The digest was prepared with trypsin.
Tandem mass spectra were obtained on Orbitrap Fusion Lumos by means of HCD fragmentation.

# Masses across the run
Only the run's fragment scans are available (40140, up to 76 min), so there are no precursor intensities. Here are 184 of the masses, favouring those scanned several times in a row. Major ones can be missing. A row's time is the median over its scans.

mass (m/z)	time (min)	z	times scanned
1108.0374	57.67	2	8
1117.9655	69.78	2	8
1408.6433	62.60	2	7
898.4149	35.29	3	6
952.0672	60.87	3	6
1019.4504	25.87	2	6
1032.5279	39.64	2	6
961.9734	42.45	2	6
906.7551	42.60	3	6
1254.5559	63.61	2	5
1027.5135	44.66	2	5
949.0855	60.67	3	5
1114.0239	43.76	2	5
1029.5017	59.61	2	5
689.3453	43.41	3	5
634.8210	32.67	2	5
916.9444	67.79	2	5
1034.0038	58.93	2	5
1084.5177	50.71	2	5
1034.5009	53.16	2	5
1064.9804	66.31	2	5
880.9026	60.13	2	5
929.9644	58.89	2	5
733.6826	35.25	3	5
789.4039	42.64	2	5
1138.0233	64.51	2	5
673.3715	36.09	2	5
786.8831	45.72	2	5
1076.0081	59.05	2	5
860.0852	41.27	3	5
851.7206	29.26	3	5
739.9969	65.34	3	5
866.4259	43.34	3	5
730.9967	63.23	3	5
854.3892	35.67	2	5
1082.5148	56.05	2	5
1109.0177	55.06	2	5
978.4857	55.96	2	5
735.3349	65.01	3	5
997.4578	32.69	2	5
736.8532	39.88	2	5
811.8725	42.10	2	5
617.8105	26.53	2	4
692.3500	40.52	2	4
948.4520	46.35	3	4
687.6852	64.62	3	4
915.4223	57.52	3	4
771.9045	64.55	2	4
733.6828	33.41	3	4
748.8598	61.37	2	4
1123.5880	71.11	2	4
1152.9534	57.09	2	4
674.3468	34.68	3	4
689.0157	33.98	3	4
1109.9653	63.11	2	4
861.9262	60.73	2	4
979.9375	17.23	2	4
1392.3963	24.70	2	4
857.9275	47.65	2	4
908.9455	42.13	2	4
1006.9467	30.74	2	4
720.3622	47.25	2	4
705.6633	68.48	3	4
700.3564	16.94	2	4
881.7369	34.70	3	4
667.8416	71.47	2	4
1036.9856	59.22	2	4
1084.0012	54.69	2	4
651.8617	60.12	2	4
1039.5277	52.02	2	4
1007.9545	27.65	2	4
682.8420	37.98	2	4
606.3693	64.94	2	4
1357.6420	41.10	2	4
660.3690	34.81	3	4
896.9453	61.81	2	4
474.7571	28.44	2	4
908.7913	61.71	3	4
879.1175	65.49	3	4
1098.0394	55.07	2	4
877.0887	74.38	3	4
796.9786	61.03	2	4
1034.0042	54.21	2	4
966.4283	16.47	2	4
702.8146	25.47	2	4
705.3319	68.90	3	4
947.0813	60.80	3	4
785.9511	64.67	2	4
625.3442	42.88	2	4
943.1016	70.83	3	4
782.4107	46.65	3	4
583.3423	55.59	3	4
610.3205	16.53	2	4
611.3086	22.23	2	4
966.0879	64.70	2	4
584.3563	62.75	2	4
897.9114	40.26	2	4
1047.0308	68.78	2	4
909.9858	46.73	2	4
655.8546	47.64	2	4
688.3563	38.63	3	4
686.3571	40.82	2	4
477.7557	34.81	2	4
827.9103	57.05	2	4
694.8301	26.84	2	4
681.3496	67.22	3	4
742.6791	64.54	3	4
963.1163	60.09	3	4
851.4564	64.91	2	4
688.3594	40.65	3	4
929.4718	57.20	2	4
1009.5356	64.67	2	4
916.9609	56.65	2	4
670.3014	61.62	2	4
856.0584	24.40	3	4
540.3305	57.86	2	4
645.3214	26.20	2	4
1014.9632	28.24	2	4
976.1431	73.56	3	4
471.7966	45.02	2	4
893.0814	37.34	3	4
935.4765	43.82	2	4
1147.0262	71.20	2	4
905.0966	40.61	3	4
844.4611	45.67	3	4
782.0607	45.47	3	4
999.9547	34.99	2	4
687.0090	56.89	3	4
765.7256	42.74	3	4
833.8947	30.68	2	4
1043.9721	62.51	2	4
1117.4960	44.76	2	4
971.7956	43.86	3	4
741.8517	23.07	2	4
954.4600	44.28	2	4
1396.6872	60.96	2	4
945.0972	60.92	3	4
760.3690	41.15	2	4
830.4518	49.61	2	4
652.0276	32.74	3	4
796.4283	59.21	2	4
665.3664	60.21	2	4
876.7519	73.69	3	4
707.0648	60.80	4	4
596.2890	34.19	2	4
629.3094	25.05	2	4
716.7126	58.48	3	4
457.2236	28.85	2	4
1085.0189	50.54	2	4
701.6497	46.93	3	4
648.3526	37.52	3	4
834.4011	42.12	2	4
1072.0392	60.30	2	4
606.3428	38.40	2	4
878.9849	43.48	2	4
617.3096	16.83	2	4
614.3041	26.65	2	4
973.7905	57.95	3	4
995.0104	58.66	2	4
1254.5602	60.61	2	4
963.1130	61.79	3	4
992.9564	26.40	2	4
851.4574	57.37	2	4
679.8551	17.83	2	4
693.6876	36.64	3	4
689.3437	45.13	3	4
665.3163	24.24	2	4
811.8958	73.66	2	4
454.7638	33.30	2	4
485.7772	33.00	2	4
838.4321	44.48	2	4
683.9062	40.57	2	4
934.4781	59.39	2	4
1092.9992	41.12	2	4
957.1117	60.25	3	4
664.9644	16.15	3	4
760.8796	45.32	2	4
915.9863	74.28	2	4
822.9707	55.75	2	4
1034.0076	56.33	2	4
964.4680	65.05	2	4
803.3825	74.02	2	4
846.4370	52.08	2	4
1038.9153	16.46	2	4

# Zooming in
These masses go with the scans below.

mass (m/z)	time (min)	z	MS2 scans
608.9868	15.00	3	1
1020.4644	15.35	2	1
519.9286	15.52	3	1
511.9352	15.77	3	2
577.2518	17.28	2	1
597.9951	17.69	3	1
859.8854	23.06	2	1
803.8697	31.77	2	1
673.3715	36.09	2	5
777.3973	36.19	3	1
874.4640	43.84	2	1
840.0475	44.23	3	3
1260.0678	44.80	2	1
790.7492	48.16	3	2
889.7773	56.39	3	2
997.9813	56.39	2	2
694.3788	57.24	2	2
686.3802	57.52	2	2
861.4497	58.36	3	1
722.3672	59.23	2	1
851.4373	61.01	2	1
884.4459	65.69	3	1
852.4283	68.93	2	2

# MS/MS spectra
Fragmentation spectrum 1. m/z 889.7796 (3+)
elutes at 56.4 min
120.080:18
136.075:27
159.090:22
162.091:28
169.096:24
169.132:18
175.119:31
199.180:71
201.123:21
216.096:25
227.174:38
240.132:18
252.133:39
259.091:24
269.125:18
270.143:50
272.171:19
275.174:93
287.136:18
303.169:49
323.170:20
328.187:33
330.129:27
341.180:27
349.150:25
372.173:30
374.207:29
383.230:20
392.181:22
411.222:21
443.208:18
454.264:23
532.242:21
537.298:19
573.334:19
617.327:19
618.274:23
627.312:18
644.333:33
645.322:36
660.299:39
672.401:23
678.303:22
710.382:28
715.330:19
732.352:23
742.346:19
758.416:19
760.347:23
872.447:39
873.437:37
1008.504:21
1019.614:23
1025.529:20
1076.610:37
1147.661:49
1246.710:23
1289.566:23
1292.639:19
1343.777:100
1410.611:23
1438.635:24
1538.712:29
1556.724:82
Assigned peaks:
m/z 175.119: y1
m/z 272.171: y2
m/z 573.334: y5
m/z 710.382: y6
m/z 1019.614: y9
m/z 1076.610: y10
m/z 1147.661: y11
m/z 1246.710: y12
m/z 1343.777: y13
m/z 672.401: y13^2+
m/z 1025.529: y19^2+
m/z 303.169: b2
m/z 374.207: b3
m/z 618.274: b5
m/z 715.330: b6
m/z 275.174: a2
m/z 120.080: imm(F)
m/z 136.075: imm(Y)
Peptide: [Delta:H(2)C(2)]-IYAEDPSNNFM[Oxidation]PVAGPLVHLSTPR
Certainty: fairly confident
Other candidates: none

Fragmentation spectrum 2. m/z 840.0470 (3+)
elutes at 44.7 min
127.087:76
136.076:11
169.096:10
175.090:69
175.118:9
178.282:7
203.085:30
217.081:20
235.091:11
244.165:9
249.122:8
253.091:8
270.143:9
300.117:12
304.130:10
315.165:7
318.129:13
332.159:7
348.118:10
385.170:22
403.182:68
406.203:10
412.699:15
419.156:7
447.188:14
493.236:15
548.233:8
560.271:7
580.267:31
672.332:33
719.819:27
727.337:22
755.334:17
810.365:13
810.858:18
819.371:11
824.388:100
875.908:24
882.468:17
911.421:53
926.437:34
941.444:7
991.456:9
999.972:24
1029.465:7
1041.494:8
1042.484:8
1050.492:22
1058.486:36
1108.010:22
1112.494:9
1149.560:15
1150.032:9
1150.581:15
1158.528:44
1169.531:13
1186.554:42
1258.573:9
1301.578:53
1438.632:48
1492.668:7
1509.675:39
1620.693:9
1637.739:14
Assigned peaks:
m/z 175.118: y1
m/z 406.203: y4
m/z 493.236: y5
m/z 580.267: y6
m/z 727.337: y7
m/z 824.388: y8
m/z 412.699: y8^2+
m/z 911.421: y9
m/z 1058.486: y10
m/z 1186.554: y11
m/z 1301.578: y12
m/z 1438.632: y13
m/z 719.819: y13^2+
m/z 1509.675: y14
m/z 755.334: y14^2+
m/z 1637.739: y15
m/z 819.371: y15^2+
m/z 875.908: y16^2+
m/z 926.437: y17^2+
m/z 999.972: y18^2+
m/z 1050.492: y19^2+
m/z 1108.010: y20^2+
m/z 1158.528: y21^2+
m/z 203.085: b2
m/z 304.130: b3
m/z 419.156: b4
m/z 1169.531: y11-NH3
m/z 1492.668: y14-NH3
m/z 1620.693: y15-NH3
m/z 810.365: y15-H2O^2+
m/z 810.858: y15-NH3^2+
m/z 1041.494: y19-H2O^2+
m/z 1150.032: y21-NH3^2+
m/z 991.456: b9-H2O
m/z 175.090: a2
m/z 217.081: int. TD
m/z 249.122: int. TF
m/z 253.091: int. HD
m/z 300.117: int. TDT-H2O
m/z 318.129: int. TDT
m/z 332.159: int. FSP
Peptide: AMTDTFTLQAHDQFSPFSSSSGR
Certainty: confident
Other candidates: none

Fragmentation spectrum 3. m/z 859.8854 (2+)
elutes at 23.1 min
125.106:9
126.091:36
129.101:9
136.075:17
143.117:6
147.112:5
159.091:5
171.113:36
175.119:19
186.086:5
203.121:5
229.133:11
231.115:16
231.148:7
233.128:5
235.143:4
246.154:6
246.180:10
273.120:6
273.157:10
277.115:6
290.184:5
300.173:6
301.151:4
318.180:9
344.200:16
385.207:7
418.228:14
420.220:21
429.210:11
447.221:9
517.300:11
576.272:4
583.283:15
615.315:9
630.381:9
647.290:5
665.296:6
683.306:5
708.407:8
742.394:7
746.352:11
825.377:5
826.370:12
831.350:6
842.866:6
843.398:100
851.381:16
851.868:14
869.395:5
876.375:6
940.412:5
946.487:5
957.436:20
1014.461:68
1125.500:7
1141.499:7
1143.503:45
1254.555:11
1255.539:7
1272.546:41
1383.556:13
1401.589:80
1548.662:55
Assigned peaks:
m/z 175.119: y1
m/z 246.154: y2
m/z 420.220: y4
m/z 583.283: y5
m/z 746.352: y6
m/z 843.398: y7
m/z 957.436: y8
m/z 1014.461: y9
m/z 1143.503: y10
m/z 1272.546: y11
m/z 1401.589: y12
m/z 1548.662: y13
m/z 171.113: b1
m/z 318.180: b2
m/z 447.221: b3
m/z 576.272: b4
m/z 876.375: b7
m/z 229.133: y2-NH3
m/z 825.377: y7-H2O
m/z 826.370: y7-NH3
m/z 940.412: y8-NH3
m/z 1125.500: y10-H2O
m/z 300.173: b2-H2O
m/z 301.151: b2-NH3
m/z 429.210: b3-H2O
m/z 143.117: a1
m/z 290.184: a2
m/z 851.381: p-NH3^2+
m/z 277.115: int. FE
m/z 136.075: imm(Y)
Peptide: [Acetyl]-KFEEEGNPYYSSAR
Certainty: fairly confident
Other candidates: none

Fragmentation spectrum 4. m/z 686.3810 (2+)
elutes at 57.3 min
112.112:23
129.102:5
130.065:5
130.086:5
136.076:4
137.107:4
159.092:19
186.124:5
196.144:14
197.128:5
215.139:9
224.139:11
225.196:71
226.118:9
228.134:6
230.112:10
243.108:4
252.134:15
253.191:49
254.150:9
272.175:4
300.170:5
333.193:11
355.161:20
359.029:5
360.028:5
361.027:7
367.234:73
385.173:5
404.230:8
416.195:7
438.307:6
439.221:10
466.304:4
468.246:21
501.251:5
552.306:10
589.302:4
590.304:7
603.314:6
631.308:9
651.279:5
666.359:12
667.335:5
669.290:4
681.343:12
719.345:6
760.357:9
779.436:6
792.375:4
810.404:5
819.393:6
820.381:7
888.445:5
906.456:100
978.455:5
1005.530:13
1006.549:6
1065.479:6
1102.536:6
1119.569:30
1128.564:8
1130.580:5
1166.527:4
Assigned peaks:
m/z 439.221: y3
m/z 552.306: y4
m/z 681.343: y5
m/z 906.456: y7
m/z 1005.530: y8
m/z 1119.569: y9
m/z 253.191: b2
m/z 367.234: b3
m/z 466.304: b4
m/z 129.102: y1-H2O
m/z 130.086: y1-NH3
m/z 792.375: y6-NH3
m/z 888.445: y7-H2O
m/z 1102.536: y9-NH3
m/z 112.112: a1
m/z 225.196: a2
m/z 438.307: a4
m/z 197.128: int. VP
m/z 226.118: int. PQ
m/z 228.134: int. LN
m/z 355.161: int. PQE
m/z 468.246: int. PQEL
m/z 631.308: int. PQELY
m/z 760.357: int. PQELYE
m/z 136.076: imm(Y)
Peptide: [Delta:H(2)C(2)]-ILNVPQELYEK
Certainty: leaning
Other candidates: none

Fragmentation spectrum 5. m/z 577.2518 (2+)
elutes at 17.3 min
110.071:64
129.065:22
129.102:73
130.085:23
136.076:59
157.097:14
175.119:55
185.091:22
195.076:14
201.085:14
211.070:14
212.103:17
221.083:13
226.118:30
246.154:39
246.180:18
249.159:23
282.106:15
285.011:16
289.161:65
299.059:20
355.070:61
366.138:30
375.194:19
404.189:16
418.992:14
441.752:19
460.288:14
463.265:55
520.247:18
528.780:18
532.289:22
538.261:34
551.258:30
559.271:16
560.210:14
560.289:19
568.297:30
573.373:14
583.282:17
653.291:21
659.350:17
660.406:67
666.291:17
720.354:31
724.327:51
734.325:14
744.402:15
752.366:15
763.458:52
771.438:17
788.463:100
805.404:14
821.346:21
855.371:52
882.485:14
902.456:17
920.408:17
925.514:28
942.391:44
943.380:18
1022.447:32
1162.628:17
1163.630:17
Assigned peaks:
m/z 175.119: y1
m/z 246.154: y2
m/z 375.194: y3
m/z 538.261: y4
m/z 653.291: y5
m/z 724.327: y6
m/z 855.371: y7
m/z 942.391: y8
m/z 212.103: b2
m/z 520.247: y4-H2O
m/z 195.076: b2-NH3
m/z 282.106: b3-NH3
m/z 136.076: imm(Y)
Peptide: NPSMADYEAR
Certainty: confident
Other candidates: none

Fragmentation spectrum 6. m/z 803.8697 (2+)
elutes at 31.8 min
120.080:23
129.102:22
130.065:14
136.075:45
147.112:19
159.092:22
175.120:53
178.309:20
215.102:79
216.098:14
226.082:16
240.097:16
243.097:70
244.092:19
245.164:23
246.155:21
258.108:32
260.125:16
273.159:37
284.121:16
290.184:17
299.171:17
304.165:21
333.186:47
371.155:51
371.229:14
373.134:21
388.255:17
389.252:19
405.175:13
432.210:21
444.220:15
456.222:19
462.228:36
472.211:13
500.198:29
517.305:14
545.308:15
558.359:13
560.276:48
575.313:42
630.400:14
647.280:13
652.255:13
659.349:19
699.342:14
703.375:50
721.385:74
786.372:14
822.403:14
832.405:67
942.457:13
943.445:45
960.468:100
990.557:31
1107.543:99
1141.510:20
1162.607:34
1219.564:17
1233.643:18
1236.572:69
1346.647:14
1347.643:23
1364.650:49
Assigned peaks:
m/z 175.120: y1
m/z 246.155: y2
m/z 333.186: y3
m/z 462.228: y4
m/z 575.313: y5
m/z 703.375: y6
m/z 832.405: y7
m/z 960.468: y8
m/z 1107.543: y9
m/z 1236.572: y10
m/z 1364.650: y11
m/z 243.097: b2
m/z 371.155: b3
m/z 500.198: b4
m/z 647.280: b5
m/z 444.220: y4-H2O
m/z 942.457: y8-H2O
m/z 943.445: y8-NH3
m/z 1219.564: y10-NH3
m/z 1346.647: y11-H2O
m/z 215.102: a2
m/z 240.097: int. EQ-H2O
m/z 258.108: int. EQ
m/z 405.175: int. QEF
m/z 120.080: imm(F)
m/z 1347.643: y11-H2O isotope
Peptide: [Delta:H(2)C(2)]-SEQEFQEQLESAR
Certainty: fairly confident
Other candidates: none

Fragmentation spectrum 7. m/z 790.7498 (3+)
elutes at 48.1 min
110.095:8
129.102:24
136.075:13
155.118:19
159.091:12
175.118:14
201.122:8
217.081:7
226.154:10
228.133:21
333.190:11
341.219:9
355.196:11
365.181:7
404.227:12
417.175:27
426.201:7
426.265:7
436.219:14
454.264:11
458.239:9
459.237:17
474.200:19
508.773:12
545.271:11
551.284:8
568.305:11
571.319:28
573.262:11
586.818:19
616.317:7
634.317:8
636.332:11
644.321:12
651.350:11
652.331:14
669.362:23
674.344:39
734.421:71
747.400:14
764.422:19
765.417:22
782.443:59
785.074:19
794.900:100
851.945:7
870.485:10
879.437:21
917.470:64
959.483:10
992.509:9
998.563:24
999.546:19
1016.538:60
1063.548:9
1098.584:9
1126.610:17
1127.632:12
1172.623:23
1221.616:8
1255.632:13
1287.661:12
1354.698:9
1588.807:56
Assigned peaks:
m/z 175.118: y1
m/z 674.344: y6
m/z 917.470: y8
m/z 459.237: y8^2+
m/z 1016.538: y9
m/z 508.773: y9^2+
m/z 1172.623: y11
m/z 586.818: y11^2+
m/z 1287.661: y12
m/z 644.321: y12^2+
m/z 1588.807: y15
m/z 794.900: y15^2+
m/z 155.118: b1
m/z 226.154: b2
m/z 355.196: b3
m/z 454.264: b4
m/z 568.305: b5
m/z 669.362: b6
m/z 782.443: b7
m/z 1255.632: b12
m/z 1354.698: b13
m/z 1098.584: b21^2+
m/z 551.284: b5-NH3
m/z 651.350: b6-H2O
m/z 652.331: b6-NH3
m/z 764.422: b7-H2O
m/z 765.417: b7-NH3
m/z 785.074: p-NH3^3+
m/z 417.175: int. PGFD
m/z 474.200: int. PGFDG
m/z 573.262: int. PGFDGV
Peptide: [Delta:H(2)C(2)]-KAEVNTIPGFDGVVKDAEEAVR
Certainty: leaning
Other candidates: none

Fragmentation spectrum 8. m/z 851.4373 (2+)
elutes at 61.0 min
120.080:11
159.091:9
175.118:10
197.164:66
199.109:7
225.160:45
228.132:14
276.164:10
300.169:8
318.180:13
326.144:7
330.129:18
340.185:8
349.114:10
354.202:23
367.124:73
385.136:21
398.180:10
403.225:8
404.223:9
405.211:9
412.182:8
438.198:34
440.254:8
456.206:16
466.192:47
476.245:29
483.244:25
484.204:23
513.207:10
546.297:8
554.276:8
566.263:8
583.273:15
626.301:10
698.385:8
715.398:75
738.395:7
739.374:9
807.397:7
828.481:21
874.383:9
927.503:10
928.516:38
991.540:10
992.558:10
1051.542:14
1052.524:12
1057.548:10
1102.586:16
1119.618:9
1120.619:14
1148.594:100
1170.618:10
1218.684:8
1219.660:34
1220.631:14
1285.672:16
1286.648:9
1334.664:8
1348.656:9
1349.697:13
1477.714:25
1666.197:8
Assigned peaks:
m/z 175.118: y1
m/z 276.164: y2
m/z 405.211: y3
m/z 476.245: y4
m/z 1051.542: y9
m/z 1148.594: y10
m/z 1348.656: y12
m/z 1477.714: y13
m/z 225.160: b2
m/z 354.202: b3
m/z 483.244: b4
m/z 554.276: b5
m/z 197.164: a2
m/z 330.129: int. EEA
m/z 120.080: imm(F)
Peptide: [Delta:H(2)C(2)]-VVEEAPSIFLDAETR
Certainty: fairly confident
Other candidates: none

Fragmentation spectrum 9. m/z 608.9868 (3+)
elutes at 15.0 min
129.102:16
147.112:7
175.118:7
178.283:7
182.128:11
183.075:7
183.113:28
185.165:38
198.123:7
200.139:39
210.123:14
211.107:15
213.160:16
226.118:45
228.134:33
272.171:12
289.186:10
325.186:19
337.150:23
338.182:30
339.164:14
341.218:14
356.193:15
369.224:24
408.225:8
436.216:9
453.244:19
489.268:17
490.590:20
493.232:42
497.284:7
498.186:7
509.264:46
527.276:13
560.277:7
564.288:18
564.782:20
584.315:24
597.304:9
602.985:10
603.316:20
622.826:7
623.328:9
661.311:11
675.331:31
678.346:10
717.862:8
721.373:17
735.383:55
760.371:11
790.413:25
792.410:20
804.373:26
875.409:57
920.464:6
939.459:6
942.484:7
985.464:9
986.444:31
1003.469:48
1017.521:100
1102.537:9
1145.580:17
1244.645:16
Assigned peaks:
m/z 175.118: y1
m/z 272.171: y2
m/z 369.224: y3
m/z 497.284: y4
m/z 584.315: y5
m/z 721.373: y6
m/z 792.410: y7
m/z 920.464: y8
m/z 1017.521: y9
m/z 509.264: y9^2+
m/z 1145.580: y10
m/z 1244.645: y11
m/z 622.826: y11^2+
m/z 735.383: y13^2+
m/z 490.590: y13^3+
m/z 228.134: b2
m/z 356.193: b3
m/z 453.244: b4
m/z 564.782: y10-NH3^2+
m/z 678.346: y12-NH3^2+
m/z 210.123: b2-H2O
m/z 211.107: b2-NH3
m/z 338.182: b3-H2O
m/z 339.164: b3-NH3
m/z 436.216: b4-NH3
m/z 790.413: b7-H2O
m/z 200.139: a2
m/z 602.985: p-H2O^3+
m/z 603.316: p-NH3^3+
m/z 198.123: int. QP-CO
m/z 226.118: int. QP
m/z 325.186: int. VQP
m/z 623.328: y11^2+ isotope
Peptide: QVQPQVQPQAHSQPPR
Certainty: confident
Other candidates: none
Probable co-eluting peptide: IVQAEGEAEAAK, charge 2, m/z 608.31; its peaks: y1 147.112, b2 213.160, y3 289.186, b3 341.218, y5 489.268, y7 675.331, y8 804.373, y9 875.409, y10 1003.469, y11 1102.537

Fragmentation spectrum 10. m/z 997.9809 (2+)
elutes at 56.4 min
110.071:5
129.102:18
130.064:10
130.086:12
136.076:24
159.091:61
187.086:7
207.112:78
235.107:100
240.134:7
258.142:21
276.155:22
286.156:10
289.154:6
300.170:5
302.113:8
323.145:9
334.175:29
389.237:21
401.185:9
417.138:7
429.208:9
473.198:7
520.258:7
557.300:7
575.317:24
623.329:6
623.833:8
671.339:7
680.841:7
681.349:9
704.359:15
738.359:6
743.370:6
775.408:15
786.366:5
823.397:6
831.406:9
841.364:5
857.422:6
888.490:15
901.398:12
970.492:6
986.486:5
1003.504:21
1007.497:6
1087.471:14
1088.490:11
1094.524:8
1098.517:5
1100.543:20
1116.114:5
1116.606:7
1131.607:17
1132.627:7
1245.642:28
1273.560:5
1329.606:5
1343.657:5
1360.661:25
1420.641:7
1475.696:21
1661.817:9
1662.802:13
Assigned peaks:
m/z 276.155: y2
m/z 389.237: y3
m/z 575.317: y4
m/z 704.359: y5
m/z 775.408: y6
m/z 888.490: y7
m/z 1003.504: y8
m/z 1131.607: y9
m/z 1245.642: y10
m/z 623.329: y10^2+
m/z 1360.661: y11
m/z 680.841: y11^2+
m/z 1475.696: y12
m/z 738.359: y12^2+
m/z 831.406: y13^2+
m/z 235.107: b2
m/z 334.175: b3
m/z 520.258: b4
m/z 1420.641: b12
m/z 129.102: y1-H2O
m/z 130.086: y1-NH3
m/z 258.142: y2-H2O
m/z 557.300: y4-H2O
m/z 986.486: y8-NH3
m/z 1343.657: y11-NH3
m/z 1273.560: b11-H2O
m/z 207.112: a2
m/z 286.156: int. VW
m/z 300.170: int. WL
m/z 302.113: int. WD
m/z 417.138: int. WDN[Deamidated]
m/z 473.198: int. DN[Deamidated]NK
m/z 136.076: imm(Y)
m/z 159.091: imm(W)
m/z 623.833: y10^2+ isotope
m/z 681.349: y11^2+ isotope
Peptide: AYVWDN[Deamidated]NKDLAEWLEK
Certainty: confident
Other candidates: none

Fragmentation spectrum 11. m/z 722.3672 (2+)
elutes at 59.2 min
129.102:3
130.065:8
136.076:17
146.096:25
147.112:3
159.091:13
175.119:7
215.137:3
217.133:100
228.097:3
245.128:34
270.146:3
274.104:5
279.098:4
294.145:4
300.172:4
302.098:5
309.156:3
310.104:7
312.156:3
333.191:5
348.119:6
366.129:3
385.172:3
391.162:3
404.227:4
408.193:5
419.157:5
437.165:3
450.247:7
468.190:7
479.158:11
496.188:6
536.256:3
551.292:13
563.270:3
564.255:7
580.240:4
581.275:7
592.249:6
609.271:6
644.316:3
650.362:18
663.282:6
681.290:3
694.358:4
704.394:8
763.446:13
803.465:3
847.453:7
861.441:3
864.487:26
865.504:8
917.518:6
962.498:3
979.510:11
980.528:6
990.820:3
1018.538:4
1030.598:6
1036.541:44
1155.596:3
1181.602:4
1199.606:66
Assigned peaks:
m/z 175.119: y1
m/z 450.247: y4
m/z 551.292: y5
m/z 650.362: y6
m/z 763.446: y7
m/z 864.487: y8
m/z 979.510: y9
m/z 1036.541: y10
m/z 1199.606: y11
m/z 245.128: b2
m/z 408.193: b3
m/z 580.240: b5
m/z 681.290: b6
m/z 962.498: y9-NH3
m/z 1018.538: y10-H2O
m/z 1181.602: y11-H2O
m/z 663.282: b6-H2O
m/z 217.133: a2
m/z 215.137: int. TL
m/z 274.104: int. GDT
m/z 437.165: int. YGDT
m/z 136.076: imm(Y)
Peptide: [Delta:H(2)C(2)]-AFYGDTLVTGFAR
Certainty: leaning
Other candidates: none

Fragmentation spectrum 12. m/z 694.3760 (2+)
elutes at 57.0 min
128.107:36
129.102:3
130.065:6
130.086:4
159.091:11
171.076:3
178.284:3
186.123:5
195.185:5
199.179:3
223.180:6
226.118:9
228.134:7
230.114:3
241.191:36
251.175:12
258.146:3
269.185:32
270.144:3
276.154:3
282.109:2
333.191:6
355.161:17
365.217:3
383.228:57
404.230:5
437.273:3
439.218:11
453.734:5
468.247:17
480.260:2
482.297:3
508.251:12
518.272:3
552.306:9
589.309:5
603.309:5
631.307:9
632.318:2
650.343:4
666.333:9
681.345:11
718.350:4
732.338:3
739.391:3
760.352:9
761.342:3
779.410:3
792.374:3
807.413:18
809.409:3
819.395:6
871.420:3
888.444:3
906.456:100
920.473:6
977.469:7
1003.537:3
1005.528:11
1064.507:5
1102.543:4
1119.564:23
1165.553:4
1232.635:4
Assigned peaks:
m/z 276.154: y2
m/z 439.218: y3
m/z 552.306: y4
m/z 681.345: y5
m/z 809.409: y6
m/z 906.456: y7
m/z 453.734: y7^2+
m/z 1005.528: y8
m/z 1119.564: y9
m/z 1232.635: y10
m/z 269.185: b2
m/z 383.228: b3
m/z 482.297: b4
m/z 129.102: y1-H2O
m/z 130.086: y1-NH3
m/z 258.146: y2-H2O
m/z 792.374: y6-NH3
m/z 888.444: y7-H2O
m/z 1102.543: y9-NH3
m/z 251.175: b2-H2O
m/z 365.217: b3-H2O
m/z 128.107: a1
m/z 241.191: a2
m/z 226.118: int. PQ
m/z 228.134: int. LN
m/z 355.161: int. PQE
m/z 468.247: int. PQEL
m/z 631.307: int. PQELY
m/z 760.352: int. PQELYE
Peptide: [Acetyl]-ILNVPQELYEK
Certainty: fairly confident
Other candidates: none

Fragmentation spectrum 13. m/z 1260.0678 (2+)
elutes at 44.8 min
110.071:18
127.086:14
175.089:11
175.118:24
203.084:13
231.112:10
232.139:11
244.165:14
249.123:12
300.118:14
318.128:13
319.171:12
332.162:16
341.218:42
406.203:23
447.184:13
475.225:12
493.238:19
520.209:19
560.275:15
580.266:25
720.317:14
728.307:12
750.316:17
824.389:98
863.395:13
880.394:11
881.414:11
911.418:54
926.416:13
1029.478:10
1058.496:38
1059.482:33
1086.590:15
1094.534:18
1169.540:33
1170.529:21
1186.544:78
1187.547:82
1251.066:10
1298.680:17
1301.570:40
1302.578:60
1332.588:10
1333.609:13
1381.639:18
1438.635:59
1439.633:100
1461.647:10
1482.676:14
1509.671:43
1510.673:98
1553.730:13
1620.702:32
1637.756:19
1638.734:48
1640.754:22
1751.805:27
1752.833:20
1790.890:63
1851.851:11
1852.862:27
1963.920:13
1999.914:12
Relative to scan 2, this peptide measures about 1.00 Da heavier. Recurring here: that scan's b2, y1, y4, y5, y6, y8, y9 and y10. Moved by the same mass, divided by the ion's charge: that scan's y11 to 1187.547, y12 to 1302.578, y13 to 1439.633, y13^2+ to 720.317, y14 to 1510.673.
Assigned peaks:
m/z 175.118: y1
m/z 232.139: y2
m/z 319.171: y3
m/z 406.203: y4
m/z 493.238: y5
m/z 580.266: y6
m/z 824.389: y8
m/z 911.418: y9
m/z 1058.496: y10
m/z 1187.547: y11
m/z 1302.578: y12
m/z 1439.633: y13
m/z 720.317: y13^2+
m/z 1510.673: y14
m/z 1638.734: y15
m/z 1751.805: y16
m/z 1852.862: y17
m/z 1999.914: y18
m/z 203.084: b2
m/z 520.209: b5
m/z 881.414: b8
m/z 1332.588: b12
m/z 1461.647: b13
m/z 475.225: y5-H2O
m/z 1169.540: y11-H2O
m/z 1170.529: y11-NH3
m/z 1620.702: y15-H2O
m/z 750.316: b7-H2O
m/z 863.395: b8-H2O
m/z 175.089: a2
m/z 1251.066: p-H2O^2+
m/z 231.112: int. TF-H2O
m/z 249.123: int. TF
m/z 300.118: int. TDT-H2O
m/z 318.128: int. TDT
m/z 332.162: int. FSP
m/z 110.071: imm(H)
Peptide: AMTDTFTLQAHDQ[Deamidated]FSPFSSSSGR
Certainty: fairly confident
Other candidates: none

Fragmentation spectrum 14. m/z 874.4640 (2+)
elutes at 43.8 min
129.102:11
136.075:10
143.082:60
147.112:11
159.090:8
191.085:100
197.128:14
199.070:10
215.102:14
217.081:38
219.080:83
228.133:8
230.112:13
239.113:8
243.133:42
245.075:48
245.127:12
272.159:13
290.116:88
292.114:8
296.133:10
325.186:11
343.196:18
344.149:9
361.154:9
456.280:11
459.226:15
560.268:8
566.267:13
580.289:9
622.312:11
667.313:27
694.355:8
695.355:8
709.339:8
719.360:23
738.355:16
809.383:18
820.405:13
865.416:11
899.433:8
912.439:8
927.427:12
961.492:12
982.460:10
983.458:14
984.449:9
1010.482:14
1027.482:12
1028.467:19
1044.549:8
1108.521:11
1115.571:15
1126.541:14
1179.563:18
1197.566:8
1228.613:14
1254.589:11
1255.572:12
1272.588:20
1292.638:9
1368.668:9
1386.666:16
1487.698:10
Assigned peaks:
m/z 147.112: y1
m/z 961.492: y10
m/z 1108.521: y11
m/z 1179.563: y12
m/z 1292.638: y13
m/z 272.159: b3
m/z 343.196: b4
m/z 456.280: b5
m/z 129.102: y1-H2O
m/z 1115.571: y12-CH4SO
m/z 325.186: b4-H2O
Peptide: SALALLAM[Oxidation]AQSGDAVSVK
Certainty: fairly confident
Other candidates: none
Probable co-eluting peptide: SMAASGNLGHTPFVDEL, charge 2, m/z 873.41; its peaks: b2 219.080, b3 290.116, b4 361.154, y6 719.360, y7 820.405

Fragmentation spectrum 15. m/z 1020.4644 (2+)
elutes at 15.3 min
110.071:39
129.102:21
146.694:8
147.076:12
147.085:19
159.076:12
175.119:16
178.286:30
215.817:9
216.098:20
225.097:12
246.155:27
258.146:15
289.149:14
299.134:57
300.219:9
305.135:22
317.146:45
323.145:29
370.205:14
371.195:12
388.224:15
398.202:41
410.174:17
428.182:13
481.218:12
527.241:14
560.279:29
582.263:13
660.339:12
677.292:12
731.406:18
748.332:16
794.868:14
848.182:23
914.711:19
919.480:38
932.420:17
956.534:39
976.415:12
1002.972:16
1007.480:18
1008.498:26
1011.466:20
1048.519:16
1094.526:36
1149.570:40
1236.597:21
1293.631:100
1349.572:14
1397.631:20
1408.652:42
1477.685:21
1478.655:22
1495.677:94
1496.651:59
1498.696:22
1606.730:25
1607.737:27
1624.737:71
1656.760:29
Assigned peaks:
m/z 731.406: y6
m/z 919.480: y8
m/z 1048.519: y9
m/z 1149.570: y10
m/z 1236.597: y11
m/z 1293.631: y12
m/z 1408.652: y13
m/z 1495.677: y14
m/z 1624.737: y15
m/z 159.076: b2
m/z 216.098: b3
m/z 317.146: b4
m/z 129.102: y1-H2O
m/z 258.146: y2-H2O
m/z 1477.685: y14-H2O
m/z 1478.655: y14-NH3
m/z 1606.730: y15-H2O
m/z 932.420: y18-H2O^2+
m/z 299.134: b4-H2O
m/z 398.202: b5-H2O
m/z 527.241: b6-H2O
m/z 289.149: a4
m/z 1011.466: p-H2O^2+
m/z 1607.737: y15-H2O isotope
Peptide: TGGTVESDGSTESTGRLEEK
Certainty: fairly confident
Other candidates: none

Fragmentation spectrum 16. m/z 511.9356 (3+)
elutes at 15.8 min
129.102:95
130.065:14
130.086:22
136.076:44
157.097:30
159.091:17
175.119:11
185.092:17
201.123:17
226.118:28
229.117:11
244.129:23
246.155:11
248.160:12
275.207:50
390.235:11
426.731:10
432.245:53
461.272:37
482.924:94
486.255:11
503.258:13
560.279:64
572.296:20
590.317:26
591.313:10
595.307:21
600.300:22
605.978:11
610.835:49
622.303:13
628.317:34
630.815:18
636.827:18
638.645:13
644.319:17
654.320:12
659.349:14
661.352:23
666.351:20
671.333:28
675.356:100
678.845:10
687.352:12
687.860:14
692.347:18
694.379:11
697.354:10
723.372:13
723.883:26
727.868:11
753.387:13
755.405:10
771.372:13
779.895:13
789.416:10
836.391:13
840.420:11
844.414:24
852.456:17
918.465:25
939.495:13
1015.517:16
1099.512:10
Assigned peaks:
m/z 248.160: y2
m/z 432.245: y4
m/z 595.307: y5
m/z 694.379: y6
m/z 610.835: y11^2+
m/z 675.356: y12^2+
m/z 723.883: y13^2+
m/z 482.924: y13^3+
m/z 185.092: b2
m/z 654.320: b6
m/z 840.420: b8
m/z 939.495: b9
m/z 600.300: b11^2+
m/z 129.102: y1-H2O
m/z 130.086: y1-NH3
m/z 666.351: y12-H2O^2+
m/z 157.097: a2
m/z 136.076: imm(Y)
Peptide: SPESRPSVVYPSTK
Certainty: confident
Other candidates: none

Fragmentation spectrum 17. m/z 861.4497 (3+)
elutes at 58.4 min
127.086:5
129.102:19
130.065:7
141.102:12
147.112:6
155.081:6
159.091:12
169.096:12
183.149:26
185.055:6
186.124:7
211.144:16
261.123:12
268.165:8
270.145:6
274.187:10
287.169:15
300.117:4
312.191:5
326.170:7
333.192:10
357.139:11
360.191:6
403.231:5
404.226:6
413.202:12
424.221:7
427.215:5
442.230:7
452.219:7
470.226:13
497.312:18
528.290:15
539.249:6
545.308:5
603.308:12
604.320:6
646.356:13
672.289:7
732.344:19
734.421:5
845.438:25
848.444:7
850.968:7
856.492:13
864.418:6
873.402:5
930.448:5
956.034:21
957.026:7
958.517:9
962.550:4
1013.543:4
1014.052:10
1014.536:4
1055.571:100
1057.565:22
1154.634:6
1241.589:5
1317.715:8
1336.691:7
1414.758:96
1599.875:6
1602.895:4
Assigned peaks:
m/z 274.187: y2
m/z 403.231: y3
m/z 603.308: y5
m/z 732.344: y6
m/z 845.438: y7
m/z 958.517: y8
m/z 1055.571: y9
m/z 528.290: y9^2+
m/z 1154.634: y10
m/z 1317.715: y11
m/z 1414.758: y12
m/z 1599.875: y14
m/z 850.968: y15^2+
m/z 956.034: y17^2+
m/z 1013.543: y18^2+
m/z 357.139: b4
m/z 470.226: b5
m/z 672.289: b7
m/z 185.055: b2-H2O
m/z 452.219: b5-H2O
m/z 539.249: b6-H2O
m/z 864.418: b9-H2O
m/z 442.230: a5
m/z 127.086: int. GP-CO
m/z 155.081: int. GP
m/z 183.149: int. PL-CO
m/z 186.124: int. GK
m/z 211.144: int. PL
m/z 261.123: int. PY
m/z 268.165: int. GPL
m/z 287.169: int. TGK
m/z 300.117: int. SDP
m/z 312.191: int. PIT
m/z 326.170: int. DPI
m/z 360.191: int. PYV
m/z 413.202: int. PLSD
m/z 497.312: int. PITGK
m/z 1014.052: y18^2+ isotope
Peptide: DSGPLSDPITGKPYVPLLEAEEVR
Certainty: confident
Other candidates: none

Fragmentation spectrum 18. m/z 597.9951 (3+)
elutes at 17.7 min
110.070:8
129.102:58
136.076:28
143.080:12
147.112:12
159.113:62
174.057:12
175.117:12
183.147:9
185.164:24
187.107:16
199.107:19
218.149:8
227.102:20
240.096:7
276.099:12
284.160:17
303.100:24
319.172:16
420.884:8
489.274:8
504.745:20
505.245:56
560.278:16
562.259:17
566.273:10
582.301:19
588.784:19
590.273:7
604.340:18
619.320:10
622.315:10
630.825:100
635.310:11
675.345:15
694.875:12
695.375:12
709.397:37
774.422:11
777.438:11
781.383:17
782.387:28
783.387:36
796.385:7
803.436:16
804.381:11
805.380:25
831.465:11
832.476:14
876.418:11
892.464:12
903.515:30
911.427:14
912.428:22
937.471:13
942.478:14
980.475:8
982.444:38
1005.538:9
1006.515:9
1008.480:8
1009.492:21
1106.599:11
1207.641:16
Assigned peaks:
m/z 147.112: y1
m/z 777.438: y7
m/z 892.464: y8
m/z 1005.538: y9
m/z 1106.599: y10
m/z 1207.641: y11
m/z 604.340: y11^2+
m/z 709.397: y13^2+
m/z 803.436: y15^2+
m/z 187.107: b2
m/z 129.102: y1-H2O
m/z 159.113: a2
Peptide: SVSTPLTTLDATSDKKK
Certainty: confident
Other candidates: none

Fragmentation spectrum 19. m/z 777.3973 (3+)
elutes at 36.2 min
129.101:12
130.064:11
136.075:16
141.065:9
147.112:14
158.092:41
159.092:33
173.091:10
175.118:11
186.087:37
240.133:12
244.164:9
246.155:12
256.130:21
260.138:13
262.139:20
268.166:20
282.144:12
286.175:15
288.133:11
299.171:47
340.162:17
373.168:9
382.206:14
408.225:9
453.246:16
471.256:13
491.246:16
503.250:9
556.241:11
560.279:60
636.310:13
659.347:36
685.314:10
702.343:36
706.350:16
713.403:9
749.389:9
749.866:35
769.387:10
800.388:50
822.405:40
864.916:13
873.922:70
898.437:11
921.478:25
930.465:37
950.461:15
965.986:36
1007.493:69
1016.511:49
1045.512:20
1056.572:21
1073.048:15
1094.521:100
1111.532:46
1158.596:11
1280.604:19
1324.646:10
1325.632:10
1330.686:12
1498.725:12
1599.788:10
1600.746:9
Assigned peaks:
m/z 147.112: y1
m/z 262.139: y2
m/z 491.246: y4
m/z 702.343: y6
m/z 1111.532: y10
m/z 706.350: y13^2+
m/z 1498.725: y14
m/z 749.866: y14^2+
m/z 800.388: y15^2+
m/z 873.922: y16^2+
m/z 930.465: y17^2+
m/z 965.986: y18^2+
m/z 1016.511: y19^2+
m/z 1073.048: y20^2+
m/z 186.087: b2
m/z 299.171: b3
m/z 471.256: b5
m/z 129.101: y1-H2O
m/z 373.168: y3-NH3
m/z 685.314: y6-NH3
m/z 1094.521: y10-NH3
m/z 864.916: y16-H2O^2+
m/z 1007.493: y19-H2O^2+
m/z 282.144: b3-NH3
m/z 382.206: b4-H2O
m/z 453.246: b5-H2O
m/z 713.403: b7-H2O
m/z 158.092: a2
m/z 173.091: int. TA
m/z 268.166: int. ALT-H2O
m/z 286.175: int. ALT
m/z 340.162: int. QPN
Peptide: NALTALFTSSGRPPSQPNTQDK
Certainty: confident
Other candidates: none

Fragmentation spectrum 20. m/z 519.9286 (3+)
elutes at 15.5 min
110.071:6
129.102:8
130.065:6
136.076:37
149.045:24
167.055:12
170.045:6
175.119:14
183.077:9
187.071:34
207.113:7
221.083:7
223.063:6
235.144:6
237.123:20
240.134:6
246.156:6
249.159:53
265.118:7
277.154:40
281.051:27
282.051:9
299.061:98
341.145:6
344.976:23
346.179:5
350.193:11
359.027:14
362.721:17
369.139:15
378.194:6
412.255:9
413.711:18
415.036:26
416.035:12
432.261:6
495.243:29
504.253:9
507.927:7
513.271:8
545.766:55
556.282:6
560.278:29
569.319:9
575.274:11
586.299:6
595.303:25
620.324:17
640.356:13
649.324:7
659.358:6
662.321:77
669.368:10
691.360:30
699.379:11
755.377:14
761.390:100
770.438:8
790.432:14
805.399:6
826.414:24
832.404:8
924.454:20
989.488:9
Assigned peaks:
m/z 175.119: y1
m/z 246.156: y2
m/z 432.261: y4
m/z 265.118: b4^2+
m/z 805.399: b6
m/z 136.076: imm(Y)
Peptide: EENRLYASYVSAR
Certainty: fairly confident
Other candidates: none

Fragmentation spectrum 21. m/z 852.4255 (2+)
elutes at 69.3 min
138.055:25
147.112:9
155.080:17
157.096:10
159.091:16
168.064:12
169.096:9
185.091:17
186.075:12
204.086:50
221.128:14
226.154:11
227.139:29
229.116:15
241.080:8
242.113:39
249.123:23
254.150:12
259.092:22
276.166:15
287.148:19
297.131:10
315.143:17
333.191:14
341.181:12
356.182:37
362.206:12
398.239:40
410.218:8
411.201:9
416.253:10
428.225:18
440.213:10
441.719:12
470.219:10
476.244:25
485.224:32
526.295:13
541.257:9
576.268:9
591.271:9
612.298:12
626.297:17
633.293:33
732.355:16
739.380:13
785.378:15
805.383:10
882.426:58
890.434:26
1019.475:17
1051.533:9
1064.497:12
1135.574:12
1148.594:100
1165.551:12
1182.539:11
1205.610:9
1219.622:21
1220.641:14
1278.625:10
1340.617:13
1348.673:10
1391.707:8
Compared with scan 8, the neutral mass is about 1.98 Da heavier. Recurring here: scan 8's y2, y4, y9, y10 and y12. Shifted by that mass: scan 8's b2 to 227.139, b3 to 356.182, b4 to 485.224.
Assigned peaks:
m/z 276.166: y2
m/z 476.244: y4
m/z 591.271: y5
m/z 1051.533: y9
m/z 1148.594: y10
m/z 1219.622: y11
m/z 1348.673: y12
m/z 227.139: b2
m/z 356.182: b3
m/z 485.224: b4
Peptide: [Formyl]-VVEEAPSIFLDAETR
Certainty: fairly confident
Other candidates: none

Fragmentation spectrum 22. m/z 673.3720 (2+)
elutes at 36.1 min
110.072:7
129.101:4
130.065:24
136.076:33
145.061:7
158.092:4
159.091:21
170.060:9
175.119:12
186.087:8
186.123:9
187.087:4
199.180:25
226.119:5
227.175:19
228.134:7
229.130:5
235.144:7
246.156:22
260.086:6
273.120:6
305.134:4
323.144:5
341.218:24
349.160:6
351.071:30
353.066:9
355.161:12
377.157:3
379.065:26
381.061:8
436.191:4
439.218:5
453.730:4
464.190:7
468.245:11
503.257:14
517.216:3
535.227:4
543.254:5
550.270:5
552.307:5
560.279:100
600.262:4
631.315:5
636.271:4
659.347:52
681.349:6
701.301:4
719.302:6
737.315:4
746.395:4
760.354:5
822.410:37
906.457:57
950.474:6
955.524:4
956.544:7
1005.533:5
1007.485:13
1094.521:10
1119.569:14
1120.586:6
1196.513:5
Relative to scan 12, this peptide measures about 42.01 Da lighter. Shared peaks include scan 12's y3, y4, y5, y7, y7^2+, y8 and y9. Shifted by that mass: scan 12's b2 to 227.175, b3 to 341.218.
Assigned peaks:
m/z 439.218: y3
m/z 552.307: y4
m/z 681.349: y5
m/z 906.457: y7
m/z 453.730: y7^2+
m/z 1005.533: y8
m/z 503.257: y8^2+
m/z 1119.569: y9
m/z 560.279: y9^2+
m/z 227.175: b2
m/z 341.218: b3
m/z 129.101: y1-H2O
m/z 199.180: a2
m/z 355.161: int. PQE
m/z 468.245: int. PQEL
m/z 760.354: int. PQELYE
m/z 136.076: imm(Y)
Peptide: ILNVPQELYEK
Certainty: confident
Other candidates: none

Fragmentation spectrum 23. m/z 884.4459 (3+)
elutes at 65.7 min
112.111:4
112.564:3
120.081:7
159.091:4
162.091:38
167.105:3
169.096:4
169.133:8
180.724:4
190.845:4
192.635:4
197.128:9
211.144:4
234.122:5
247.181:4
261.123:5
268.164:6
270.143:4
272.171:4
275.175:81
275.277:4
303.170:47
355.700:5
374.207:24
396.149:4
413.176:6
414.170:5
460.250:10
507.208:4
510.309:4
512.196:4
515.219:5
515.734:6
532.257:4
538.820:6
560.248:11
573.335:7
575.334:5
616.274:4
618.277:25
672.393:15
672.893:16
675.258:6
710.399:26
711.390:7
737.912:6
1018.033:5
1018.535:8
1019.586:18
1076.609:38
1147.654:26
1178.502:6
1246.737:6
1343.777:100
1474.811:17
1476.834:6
Relative to scan 1, this peptide measures about 16.00 Da lighter. The peaks in common include that scan's y2, y5, y6, y10, y11, y12, y13 and y13^2+.
Assigned peaks:
m/z 272.171: y2
m/z 460.250: y4
m/z 573.335: y5
m/z 710.399: y6
m/z 355.700: y6^2+
m/z 1019.586: y9
m/z 510.309: y9^2+
m/z 1076.609: y10
m/z 538.820: y10^2+
m/z 1147.654: y11
m/z 1246.737: y12
m/z 1343.777: y13
m/z 672.393: y13^2+
m/z 1474.811: y14
m/z 737.912: y14^2+
m/z 303.170: b2
m/z 374.207: b3
m/z 618.277: b5
m/z 112.111: a1
m/z 275.175: a2
m/z 169.133: int. PV-CO
m/z 197.128: int. PV
m/z 211.144: int. PL
m/z 268.164: int. PVA
m/z 413.176: int. PSNN
m/z 560.248: int. PSNNF
m/z 120.081: imm(F)
m/z 672.893: y13^2+ isotope
Peptide: [Delta:H(2)C(2)]-IYAEDPSNNFMPVAGPLVHLSTPR
Certainty: fairly confident
Other candidates: none

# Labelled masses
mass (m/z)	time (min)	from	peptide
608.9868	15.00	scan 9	QVQPQVQPQAHSQPPR
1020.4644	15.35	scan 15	TGGTVESDGSTESTGRLEEK
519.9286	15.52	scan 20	EENRLYASYVSAR
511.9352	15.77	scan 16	SPESRPSVVYPSTK
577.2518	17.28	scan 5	NPSMADYEAR
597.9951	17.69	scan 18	SVSTPLTTLDATSDKKK
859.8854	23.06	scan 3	[Acetyl]-KFEEEGNPYYSSAR
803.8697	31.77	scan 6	[Delta:H(2)C(2)]-SEQEFQEQLESAR
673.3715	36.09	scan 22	ILNVPQELYEK
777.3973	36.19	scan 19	NALTALFTSSGRPPSQPNTQDK
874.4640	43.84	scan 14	SALALLAM[Oxidation]AQSGDAVSVK
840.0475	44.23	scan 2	AMTDTFTLQAHDQFSPFSSSSGR
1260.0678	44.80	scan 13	AMTDTFTLQAHDQ[Deamidated]FSPFSSSSGR
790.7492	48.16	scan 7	[Delta:H(2)C(2)]-KAEVNTIPGFDGVVKDAEEAVR (uncertain)
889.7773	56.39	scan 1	[Delta:H(2)C(2)]-IYAEDPSNNFM[Oxidation]PVAGPLVHLSTPR
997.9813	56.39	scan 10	AYVWDN[Deamidated]NKDLAEWLEK
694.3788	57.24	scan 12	[Acetyl]-ILNVPQELYEK
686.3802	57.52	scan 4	[Delta:H(2)C(2)]-ILNVPQELYEK (uncertain)
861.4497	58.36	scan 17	DSGPLSDPITGKPYVPLLEAEEVR
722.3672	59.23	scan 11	[Delta:H(2)C(2)]-AFYGDTLVTGFAR (uncertain)
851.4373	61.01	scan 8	[Delta:H(2)C(2)]-VVEEAPSIFLDAETR
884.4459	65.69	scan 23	[Delta:H(2)C(2)]-IYAEDPSNNFMPVAGPLVHLSTPR
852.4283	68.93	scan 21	[Formyl]-VVEEAPSIFLDAETR